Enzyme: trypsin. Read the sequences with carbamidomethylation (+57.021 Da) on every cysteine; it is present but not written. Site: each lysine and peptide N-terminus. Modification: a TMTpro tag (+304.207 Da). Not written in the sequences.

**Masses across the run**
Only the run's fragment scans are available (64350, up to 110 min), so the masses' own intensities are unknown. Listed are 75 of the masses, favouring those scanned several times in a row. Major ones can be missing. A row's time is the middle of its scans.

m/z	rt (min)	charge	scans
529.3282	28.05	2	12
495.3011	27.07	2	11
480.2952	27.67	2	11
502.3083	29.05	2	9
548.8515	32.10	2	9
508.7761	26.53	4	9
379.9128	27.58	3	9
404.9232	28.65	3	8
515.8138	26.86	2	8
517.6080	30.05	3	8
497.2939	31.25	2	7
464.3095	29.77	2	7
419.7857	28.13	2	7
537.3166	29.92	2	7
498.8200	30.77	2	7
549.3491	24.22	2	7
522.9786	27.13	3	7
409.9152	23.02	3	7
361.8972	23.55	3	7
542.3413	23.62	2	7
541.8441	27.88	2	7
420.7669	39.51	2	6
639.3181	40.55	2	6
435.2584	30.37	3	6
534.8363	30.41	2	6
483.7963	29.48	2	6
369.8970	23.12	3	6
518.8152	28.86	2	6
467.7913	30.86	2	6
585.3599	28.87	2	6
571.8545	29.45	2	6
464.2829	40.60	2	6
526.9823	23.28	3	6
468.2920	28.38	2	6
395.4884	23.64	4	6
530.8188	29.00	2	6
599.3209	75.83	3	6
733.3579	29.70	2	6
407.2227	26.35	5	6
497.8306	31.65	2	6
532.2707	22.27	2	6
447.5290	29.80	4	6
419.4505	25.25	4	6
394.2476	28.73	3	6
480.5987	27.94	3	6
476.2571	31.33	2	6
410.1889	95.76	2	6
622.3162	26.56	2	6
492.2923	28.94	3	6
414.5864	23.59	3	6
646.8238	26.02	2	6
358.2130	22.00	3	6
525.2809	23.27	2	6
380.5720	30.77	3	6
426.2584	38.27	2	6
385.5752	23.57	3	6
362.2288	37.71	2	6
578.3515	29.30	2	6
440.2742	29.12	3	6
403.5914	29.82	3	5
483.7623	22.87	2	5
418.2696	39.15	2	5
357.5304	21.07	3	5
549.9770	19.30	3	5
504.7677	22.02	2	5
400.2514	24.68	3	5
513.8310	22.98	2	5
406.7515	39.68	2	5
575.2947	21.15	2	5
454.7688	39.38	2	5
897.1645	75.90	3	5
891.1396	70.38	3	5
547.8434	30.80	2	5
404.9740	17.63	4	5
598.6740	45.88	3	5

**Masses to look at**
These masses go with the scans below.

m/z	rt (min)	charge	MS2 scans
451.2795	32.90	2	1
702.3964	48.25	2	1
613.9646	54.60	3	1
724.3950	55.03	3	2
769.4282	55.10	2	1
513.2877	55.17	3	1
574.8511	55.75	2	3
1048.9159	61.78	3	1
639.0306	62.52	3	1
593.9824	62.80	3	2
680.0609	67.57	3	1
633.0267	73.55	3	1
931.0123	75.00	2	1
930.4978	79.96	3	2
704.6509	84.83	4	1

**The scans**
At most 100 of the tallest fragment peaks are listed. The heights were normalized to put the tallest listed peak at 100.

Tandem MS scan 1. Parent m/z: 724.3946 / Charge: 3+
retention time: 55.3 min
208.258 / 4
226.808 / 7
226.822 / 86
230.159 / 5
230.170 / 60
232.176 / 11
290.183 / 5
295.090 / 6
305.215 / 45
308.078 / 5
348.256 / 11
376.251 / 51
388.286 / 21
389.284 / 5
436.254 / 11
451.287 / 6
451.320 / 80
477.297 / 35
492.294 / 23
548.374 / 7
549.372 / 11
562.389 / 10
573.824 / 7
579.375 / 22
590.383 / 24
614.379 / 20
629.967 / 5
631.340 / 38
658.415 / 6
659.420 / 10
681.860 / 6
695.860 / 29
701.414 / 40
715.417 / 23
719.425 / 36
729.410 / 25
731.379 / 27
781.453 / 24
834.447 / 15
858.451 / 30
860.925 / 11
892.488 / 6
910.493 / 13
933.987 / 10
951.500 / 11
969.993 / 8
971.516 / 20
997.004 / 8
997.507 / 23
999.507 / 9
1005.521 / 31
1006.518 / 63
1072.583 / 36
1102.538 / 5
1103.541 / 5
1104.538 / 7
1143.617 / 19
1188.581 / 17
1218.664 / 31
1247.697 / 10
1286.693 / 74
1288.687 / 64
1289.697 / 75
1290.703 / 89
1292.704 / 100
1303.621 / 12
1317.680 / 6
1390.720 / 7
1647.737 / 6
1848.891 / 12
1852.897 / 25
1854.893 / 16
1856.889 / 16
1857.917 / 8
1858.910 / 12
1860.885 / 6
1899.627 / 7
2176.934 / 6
Suggested sequence: MKDYDEAMQK 99%
Peak annotations:
451.320 y1
305.215 whole tag
631.340 b5²⁺
695.860 b6²⁺
731.379 b7²⁺
781.453 y4
492.294 b3²⁺
579.375 y2
1188.581 y7
910.493 y5
1303.621 y8
860.925 b9²⁺
436.254 b1
1390.720 b6
573.824 b4²⁺
892.488 y5-H2O

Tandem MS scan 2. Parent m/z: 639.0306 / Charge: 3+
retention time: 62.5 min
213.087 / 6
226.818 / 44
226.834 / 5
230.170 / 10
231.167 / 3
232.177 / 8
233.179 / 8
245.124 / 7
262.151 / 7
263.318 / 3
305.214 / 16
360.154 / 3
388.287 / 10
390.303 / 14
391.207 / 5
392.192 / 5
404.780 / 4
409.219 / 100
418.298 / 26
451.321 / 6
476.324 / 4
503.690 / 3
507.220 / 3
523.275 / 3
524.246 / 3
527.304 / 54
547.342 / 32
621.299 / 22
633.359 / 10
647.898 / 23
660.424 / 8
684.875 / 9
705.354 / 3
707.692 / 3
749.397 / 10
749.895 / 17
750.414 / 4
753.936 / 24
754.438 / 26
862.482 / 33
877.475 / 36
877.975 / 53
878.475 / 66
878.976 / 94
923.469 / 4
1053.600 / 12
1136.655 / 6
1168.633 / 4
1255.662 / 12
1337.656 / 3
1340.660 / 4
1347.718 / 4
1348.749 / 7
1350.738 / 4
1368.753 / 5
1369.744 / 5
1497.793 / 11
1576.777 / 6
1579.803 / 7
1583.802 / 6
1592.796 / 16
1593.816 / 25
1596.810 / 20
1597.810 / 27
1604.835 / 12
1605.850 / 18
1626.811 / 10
Suggested sequence: IEISDKPDFSR 99%
Peak annotations:
409.219 y3
527.304 y6²⁺
862.482 b5
547.342 b2
754.438 b8²⁺ 13C
418.298 b1
753.936 b8²⁺
647.898 b6²⁺
621.299 y5
749.895 y10²⁺ 13C
305.214 whole tag
390.303 a1
1255.662 y8
1053.600 y6
1497.793 y10
633.359 parent-NH3³⁺
749.397 y10²⁺
684.875 y9²⁺
660.424 b3
262.151 y2
245.124 y2-NH3
213.087 int PD
392.192 y3-NH3
1368.753 y9
391.207 y3-H2O
1168.633 y7
1350.738 y9-H2O
507.220 y4-NH3
360.154 int PDF
524.246 y4

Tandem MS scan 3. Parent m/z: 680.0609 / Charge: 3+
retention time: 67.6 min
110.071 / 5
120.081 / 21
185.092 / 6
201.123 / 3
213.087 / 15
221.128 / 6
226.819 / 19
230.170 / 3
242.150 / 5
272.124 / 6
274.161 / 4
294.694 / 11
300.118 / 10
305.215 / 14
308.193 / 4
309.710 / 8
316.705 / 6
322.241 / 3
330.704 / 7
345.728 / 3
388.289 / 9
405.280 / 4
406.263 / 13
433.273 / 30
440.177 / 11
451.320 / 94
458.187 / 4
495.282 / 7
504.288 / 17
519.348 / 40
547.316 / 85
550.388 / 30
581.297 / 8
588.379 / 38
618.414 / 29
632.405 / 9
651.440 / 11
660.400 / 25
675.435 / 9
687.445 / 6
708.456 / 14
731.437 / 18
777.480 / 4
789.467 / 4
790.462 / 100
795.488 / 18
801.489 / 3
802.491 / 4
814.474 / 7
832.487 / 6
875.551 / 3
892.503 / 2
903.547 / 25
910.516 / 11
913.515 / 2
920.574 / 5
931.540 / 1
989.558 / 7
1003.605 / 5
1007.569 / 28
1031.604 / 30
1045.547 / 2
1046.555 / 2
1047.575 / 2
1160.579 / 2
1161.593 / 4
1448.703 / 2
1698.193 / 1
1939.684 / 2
Suggested sequence: TLVGDLQPDSGTVK 99%
Peak annotations:
790.462 b5
451.320 y1
519.348 b2
1031.604 b7
550.388 y2
618.414 b3
1007.569 y7
903.547 b6
795.488 y5
504.288 y7²⁺
213.087 int PD
305.215 whole tag
708.456 y4
406.263 b1
651.440 y3
910.516 y6
300.118 int PDS
675.435 b4
989.558 y7-H2O
495.282 y7-H2O²⁺
272.124 int VGD
185.092 int PD-CO
242.150 int LQ
1003.605 a7
458.187 int PDSGT
777.480 y5-H2O
345.728 y4-H2O²⁺
201.123 int TV
875.551 a6
892.503 y6-H2O
Probable co-eluting peptide: QNLATFCQTWDDENVHK, 4+, precursor 679.34. Ions: b2 547.316, y2 588.379, b3 660.400, y3 687.445, b4 731.437, y4 801.489, b5 832.487, y7 1160.579

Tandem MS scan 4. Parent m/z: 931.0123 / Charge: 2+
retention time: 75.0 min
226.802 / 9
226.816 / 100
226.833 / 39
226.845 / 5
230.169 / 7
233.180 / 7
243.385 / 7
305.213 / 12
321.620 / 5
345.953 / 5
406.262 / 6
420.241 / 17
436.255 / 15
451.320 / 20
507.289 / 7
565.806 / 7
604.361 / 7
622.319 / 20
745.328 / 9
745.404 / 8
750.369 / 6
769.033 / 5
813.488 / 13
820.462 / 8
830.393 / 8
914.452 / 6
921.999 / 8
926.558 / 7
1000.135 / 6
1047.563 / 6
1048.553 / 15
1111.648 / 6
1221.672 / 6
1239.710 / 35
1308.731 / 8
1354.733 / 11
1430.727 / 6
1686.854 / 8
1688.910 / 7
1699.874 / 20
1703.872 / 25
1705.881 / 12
Suggested sequence: MAN(deam)QANIPVITLDR 80%; or none of these 20%
Peak annotations:
1239.710 y11
622.319 b3
1048.553 b7
436.255 b1
813.488 y7
305.213 whole tag
1354.733 y12
921.999 parent-H2O²⁺
507.289 b2
926.558 y8
1221.672 y11-H2O
750.369 b4
1111.648 y10

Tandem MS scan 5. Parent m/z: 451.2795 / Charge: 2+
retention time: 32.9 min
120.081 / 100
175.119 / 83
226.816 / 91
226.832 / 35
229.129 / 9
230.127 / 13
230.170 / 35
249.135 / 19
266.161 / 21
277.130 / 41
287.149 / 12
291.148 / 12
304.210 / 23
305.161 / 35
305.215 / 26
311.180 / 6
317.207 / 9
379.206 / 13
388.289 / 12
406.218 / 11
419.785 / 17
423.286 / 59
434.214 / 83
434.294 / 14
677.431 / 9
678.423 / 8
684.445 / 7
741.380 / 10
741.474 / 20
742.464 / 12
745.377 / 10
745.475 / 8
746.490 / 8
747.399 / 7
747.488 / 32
Suggested sequence: not identified

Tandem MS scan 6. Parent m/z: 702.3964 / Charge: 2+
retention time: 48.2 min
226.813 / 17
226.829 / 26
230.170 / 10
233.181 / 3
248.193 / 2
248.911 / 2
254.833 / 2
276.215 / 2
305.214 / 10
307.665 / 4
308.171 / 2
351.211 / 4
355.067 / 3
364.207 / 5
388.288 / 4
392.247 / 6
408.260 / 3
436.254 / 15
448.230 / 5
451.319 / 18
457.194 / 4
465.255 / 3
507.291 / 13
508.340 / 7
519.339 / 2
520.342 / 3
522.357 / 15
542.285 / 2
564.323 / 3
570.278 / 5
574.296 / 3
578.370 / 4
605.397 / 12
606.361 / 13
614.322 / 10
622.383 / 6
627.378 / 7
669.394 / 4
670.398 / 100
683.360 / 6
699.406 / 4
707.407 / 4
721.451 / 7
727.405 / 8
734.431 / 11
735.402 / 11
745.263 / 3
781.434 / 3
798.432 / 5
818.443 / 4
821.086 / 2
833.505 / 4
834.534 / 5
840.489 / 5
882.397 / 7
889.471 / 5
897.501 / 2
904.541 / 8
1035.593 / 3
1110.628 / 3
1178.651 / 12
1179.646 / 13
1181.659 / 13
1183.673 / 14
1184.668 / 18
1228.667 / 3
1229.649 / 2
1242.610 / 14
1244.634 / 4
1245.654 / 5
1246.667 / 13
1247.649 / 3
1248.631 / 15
Suggested sequence: MAVEM(ox)AK 99%
Peak annotations:
670.398 parent-CH4SO²⁺
451.319 y1
436.254 b1
522.357 y2
606.361 b3
507.291 b2
605.397 y3-CH4SO
735.402 b4
734.431 y4-CH4SO
305.214 whole tag
904.541 y6-CH4SO
798.432 y4
889.471 b6-CH4SO
578.370 a3
818.443 b5-CH4SO
833.505 y5-CH4SO
707.407 a4
669.394 y3
408.260 a1
897.501 y5

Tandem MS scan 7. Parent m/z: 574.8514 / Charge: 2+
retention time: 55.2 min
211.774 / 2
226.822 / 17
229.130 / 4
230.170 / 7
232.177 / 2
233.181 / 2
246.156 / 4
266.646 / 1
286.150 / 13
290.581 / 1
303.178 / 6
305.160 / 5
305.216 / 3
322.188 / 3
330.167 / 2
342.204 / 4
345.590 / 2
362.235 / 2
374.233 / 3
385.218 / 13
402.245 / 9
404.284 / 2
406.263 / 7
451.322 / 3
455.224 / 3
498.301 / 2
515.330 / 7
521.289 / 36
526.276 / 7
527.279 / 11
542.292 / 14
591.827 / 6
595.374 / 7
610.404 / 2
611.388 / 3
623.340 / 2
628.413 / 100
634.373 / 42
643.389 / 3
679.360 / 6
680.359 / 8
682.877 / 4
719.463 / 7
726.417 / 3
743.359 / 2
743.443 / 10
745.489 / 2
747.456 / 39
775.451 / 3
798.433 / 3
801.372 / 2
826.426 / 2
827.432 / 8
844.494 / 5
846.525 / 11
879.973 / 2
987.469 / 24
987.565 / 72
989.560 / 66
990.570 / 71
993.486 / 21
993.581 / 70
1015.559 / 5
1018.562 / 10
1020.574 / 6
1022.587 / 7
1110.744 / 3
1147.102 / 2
Suggested sequence: TDLIVGAR 99%
Peak annotations:
628.413 y6
634.373 b3
747.456 b4
521.289 b2
385.218 y4-NH3
286.150 y3-NH3
846.525 b5
743.443 y7
402.245 y4
515.330 y5
719.463 a4
406.263 b1
303.178 y3
229.130 y2-NH3
246.156 y2
342.204 int DLI
726.417 y7-NH3
611.388 y6-NH3
305.216 whole tag
498.301 y5-NH3

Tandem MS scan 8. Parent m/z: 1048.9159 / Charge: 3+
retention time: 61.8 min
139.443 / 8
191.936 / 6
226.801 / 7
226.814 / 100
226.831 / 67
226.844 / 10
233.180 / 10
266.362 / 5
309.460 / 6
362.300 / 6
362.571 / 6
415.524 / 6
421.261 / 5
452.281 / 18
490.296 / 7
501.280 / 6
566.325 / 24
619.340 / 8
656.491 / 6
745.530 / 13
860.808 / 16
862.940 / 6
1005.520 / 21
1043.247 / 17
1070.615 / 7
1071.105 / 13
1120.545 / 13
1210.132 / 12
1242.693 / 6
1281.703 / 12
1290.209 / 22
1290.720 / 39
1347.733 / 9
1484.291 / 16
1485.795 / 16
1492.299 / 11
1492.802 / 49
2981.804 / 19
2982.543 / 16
Suggested sequence: FNPPKVEGKDDVTGEELTTR 90%
Peak annotations:
1290.720 y18²⁺ 13C
566.325 b2
1290.209 y18²⁺
1005.520 y9
452.281 b1
1043.247 parent-NH3³⁺
1120.545 y10
1281.703 y18-NH3²⁺
619.340 y5
1070.615 b11²⁺
490.296 y4

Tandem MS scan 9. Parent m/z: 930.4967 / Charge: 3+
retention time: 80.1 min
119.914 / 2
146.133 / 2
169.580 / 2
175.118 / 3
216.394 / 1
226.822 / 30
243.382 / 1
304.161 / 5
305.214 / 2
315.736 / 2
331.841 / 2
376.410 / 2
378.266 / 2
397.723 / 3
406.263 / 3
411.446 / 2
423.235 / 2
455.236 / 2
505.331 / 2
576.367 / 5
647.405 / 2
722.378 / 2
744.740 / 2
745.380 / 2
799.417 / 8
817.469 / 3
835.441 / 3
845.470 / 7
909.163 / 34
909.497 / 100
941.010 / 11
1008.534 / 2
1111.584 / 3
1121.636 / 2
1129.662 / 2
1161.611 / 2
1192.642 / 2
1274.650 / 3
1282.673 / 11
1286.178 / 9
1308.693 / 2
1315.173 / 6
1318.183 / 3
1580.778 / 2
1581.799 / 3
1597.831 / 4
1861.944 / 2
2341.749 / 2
Suggested sequence: TVAAM(ox)DVLAPGIGEIIGGSQREER 90%
Peak annotations:
909.497 parent-CH4SO³⁺ 13C
909.163 parent-CH4SO³⁺
941.010 y18²⁺
799.417 y15²⁺
845.470 b6-CH4SO
304.161 y2
576.367 b3
1597.831 y15
406.263 b1
175.118 y1
647.405 b4
505.331 b2
1008.534 b7
1192.642 b9
305.214 whole tag
722.378 y13²⁺
378.266 a1

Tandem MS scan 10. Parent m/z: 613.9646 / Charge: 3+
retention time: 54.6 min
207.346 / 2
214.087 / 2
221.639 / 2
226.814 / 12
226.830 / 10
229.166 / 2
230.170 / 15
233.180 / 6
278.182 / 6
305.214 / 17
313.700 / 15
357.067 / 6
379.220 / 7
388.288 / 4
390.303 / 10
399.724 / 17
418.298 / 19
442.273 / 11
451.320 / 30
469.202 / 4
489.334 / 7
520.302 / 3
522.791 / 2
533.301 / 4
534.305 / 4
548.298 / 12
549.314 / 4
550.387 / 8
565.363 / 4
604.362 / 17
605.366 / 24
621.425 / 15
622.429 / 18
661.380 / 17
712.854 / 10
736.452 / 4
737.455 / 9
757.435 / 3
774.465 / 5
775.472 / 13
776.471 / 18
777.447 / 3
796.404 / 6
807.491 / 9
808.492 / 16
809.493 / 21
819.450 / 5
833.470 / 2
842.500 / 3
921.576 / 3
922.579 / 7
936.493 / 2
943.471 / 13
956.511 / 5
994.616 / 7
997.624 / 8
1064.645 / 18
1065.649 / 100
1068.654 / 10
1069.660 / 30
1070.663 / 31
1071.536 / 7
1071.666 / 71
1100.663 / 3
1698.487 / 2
Suggested sequence: unidentified

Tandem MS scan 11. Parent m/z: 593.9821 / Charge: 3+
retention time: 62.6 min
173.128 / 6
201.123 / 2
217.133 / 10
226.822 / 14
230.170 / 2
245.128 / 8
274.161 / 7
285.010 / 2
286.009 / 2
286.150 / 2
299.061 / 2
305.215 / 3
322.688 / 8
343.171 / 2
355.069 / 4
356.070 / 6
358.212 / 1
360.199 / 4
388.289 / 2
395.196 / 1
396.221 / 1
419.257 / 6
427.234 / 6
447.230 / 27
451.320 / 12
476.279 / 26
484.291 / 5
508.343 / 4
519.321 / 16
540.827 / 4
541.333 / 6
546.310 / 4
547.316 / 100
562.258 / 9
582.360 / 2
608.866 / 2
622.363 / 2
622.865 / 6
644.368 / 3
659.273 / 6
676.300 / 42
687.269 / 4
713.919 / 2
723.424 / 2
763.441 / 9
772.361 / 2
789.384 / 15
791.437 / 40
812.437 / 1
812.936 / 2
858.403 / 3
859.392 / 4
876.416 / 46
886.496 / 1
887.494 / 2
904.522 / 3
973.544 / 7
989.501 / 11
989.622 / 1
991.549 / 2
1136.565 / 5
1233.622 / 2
Suggested sequence: NGAPFISINDSGGAR 99%
Peak annotations:
547.316 b3
876.416 y9
676.300 y7
791.437 b5
447.230 y5
476.279 b2
519.321 a3
789.384 y8
989.501 y10
217.133 int PF-CO
763.441 a5
562.258 y6
245.128 int PF
973.544 b7-H2O
659.273 y7-NH3
419.257 b1
173.128 int IS-CO
1136.565 y11
859.392 y9-NH3
360.199 y4
904.522 b6
858.403 y9-H2O
644.368 b4
305.215 whole tag
201.123 int IS
343.171 y4-NH3
286.150 y3-NH3
772.361 y8-NH3
1233.622 y12
991.549 b7
887.494 b6-NH3
358.212 int PFI
395.196 y8²⁺

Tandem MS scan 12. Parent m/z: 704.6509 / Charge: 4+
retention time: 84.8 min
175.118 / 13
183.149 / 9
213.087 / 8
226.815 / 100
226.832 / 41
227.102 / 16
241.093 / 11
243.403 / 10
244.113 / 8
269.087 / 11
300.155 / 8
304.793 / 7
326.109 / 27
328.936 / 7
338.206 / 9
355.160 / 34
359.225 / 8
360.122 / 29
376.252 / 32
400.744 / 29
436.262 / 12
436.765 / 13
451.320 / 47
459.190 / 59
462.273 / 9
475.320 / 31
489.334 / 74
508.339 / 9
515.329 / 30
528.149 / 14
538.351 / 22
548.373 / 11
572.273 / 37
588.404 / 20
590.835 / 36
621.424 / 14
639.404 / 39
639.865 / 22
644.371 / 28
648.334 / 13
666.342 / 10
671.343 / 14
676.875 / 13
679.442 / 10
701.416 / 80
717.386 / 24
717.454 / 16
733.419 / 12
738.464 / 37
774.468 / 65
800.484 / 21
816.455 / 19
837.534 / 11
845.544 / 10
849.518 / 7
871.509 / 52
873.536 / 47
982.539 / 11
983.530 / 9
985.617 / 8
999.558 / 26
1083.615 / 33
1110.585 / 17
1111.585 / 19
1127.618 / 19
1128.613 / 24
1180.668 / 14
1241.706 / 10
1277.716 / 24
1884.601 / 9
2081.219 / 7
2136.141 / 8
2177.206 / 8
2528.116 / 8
Suggested sequence: AVLEGVPEQPLTPPPGIVTVNIDR 99%
Peak annotations:
774.468 b5
873.536 b6
590.835 y11²⁺
355.160 int PEQ
1083.615 y10
376.252 b1
475.320 b2
1277.716 y12
717.386 y6
588.404 b3
816.455 y7
717.454 b4
1180.668 y11
175.118 y1
845.544 a6
666.342 int PEQPLT
462.273 int PPPGI
300.155 int LEG
2081.219 b18-H2O
Probable co-eluting peptide: AIPDVALQQNIEGLVAR, 3+, precursor 704.41. Ions: b2 489.334, y5 515.329, y6 644.371, b4 701.416, b5 800.484, y9 999.558, y10 1127.618

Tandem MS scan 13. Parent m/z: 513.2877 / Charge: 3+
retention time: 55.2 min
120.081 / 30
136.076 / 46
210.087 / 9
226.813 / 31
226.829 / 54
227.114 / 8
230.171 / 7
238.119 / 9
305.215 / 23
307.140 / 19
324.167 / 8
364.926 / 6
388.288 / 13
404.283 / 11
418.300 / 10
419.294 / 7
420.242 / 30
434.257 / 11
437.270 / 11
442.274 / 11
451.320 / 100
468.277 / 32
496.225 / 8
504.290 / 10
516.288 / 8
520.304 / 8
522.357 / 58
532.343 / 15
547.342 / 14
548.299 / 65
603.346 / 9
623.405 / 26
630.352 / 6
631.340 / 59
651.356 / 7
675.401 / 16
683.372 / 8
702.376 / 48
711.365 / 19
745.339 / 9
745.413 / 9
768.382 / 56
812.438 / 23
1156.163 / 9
Suggested sequence: DQYGFTAK 99%
Peak annotations:
451.320 y1
548.299 b2
522.357 y2
768.382 b4
136.076 Y immonium
120.081 F immonium
420.242 b1
623.405 y3
305.215 whole tag
711.365 b3
520.304 a2
683.372 a3

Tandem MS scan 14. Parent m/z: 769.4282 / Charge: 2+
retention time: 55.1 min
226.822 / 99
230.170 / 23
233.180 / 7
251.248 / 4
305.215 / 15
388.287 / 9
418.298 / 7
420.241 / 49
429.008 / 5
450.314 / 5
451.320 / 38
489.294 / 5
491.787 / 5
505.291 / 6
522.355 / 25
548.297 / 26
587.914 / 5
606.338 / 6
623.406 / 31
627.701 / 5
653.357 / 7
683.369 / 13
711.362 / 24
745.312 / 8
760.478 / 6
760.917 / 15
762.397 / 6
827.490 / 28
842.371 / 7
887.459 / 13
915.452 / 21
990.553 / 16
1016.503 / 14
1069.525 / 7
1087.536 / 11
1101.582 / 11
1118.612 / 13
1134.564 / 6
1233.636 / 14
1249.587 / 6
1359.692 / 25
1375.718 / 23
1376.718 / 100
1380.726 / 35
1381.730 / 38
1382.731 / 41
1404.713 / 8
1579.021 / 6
Same neutral mass as scan 13, at another charge and at about the same time. Shared peaks include scan 13's b1, b2, b3, y1, y2 and y3.
Suggested sequence: DQYGFTAK 99%
Peak annotations:
420.241 b1
451.320 y1
623.406 y3
827.490 y5
548.297 b2
522.355 y2
711.362 b3
915.452 b5
990.553 y6
760.917 parent-NH3²⁺
305.215 whole tag
1016.503 b6
683.369 a3
887.459 a5
1118.612 y7
1101.582 y7-NH3
1087.536 b7
1069.525 b7-H2O

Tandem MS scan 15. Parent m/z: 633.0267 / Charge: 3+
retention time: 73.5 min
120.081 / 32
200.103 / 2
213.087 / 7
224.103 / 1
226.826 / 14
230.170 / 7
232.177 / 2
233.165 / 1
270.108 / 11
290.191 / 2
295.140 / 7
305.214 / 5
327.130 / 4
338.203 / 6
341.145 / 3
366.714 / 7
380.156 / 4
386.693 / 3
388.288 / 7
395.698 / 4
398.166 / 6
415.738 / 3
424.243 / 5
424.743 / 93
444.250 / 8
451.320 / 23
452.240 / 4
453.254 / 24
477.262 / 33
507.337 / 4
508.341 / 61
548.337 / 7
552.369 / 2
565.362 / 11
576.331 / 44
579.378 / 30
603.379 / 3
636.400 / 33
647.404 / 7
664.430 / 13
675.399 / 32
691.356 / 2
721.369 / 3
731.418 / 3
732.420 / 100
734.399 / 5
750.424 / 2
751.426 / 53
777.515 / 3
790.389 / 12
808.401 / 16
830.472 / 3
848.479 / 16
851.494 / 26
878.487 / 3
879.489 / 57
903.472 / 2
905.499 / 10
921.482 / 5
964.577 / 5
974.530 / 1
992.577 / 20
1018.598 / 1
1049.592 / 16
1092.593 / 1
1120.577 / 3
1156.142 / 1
Suggested sequence: IDTAAELYHAGK 30%; or none of these 70%
Peak annotations:
508.341 y2
879.489 y5
579.378 y3
451.320 y1
992.577 y6
905.499 b6
305.214 whole tag
290.191 y3²⁺
Probable co-eluting peptide: DVDSSIAQIVNK, 3+, precursor 633.03. Ions: y2 565.362, y3 664.430, b4 721.369, y4 777.515, b5 808.401, b6 921.482, b8 1120.577

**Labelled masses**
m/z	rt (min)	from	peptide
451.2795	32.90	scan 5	unassigned
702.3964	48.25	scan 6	MAVEM(ox)AK
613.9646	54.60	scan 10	unassigned
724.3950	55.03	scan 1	MKDYDEAMQK
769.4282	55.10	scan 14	DQYGFTAK
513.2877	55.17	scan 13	DQYGFTAK
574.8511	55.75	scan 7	TDLIVGAR
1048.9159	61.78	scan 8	FNPPKVEGKDDVTGEELTTR
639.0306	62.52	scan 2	IEISDKPDFSR
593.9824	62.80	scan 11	NGAPFISINDSGGAR
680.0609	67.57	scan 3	TLVGDLQPDSGTVK
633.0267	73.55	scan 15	IDTAAELYHAGK (only a guess)
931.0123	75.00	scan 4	MAN(deam)QANIPVITLDR (uncertain)
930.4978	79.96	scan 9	TVAAM(ox)DVLAPGIGEIIGGSQREER
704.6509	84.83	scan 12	AVLEGVPEQPLTPPPGIVTVNIDR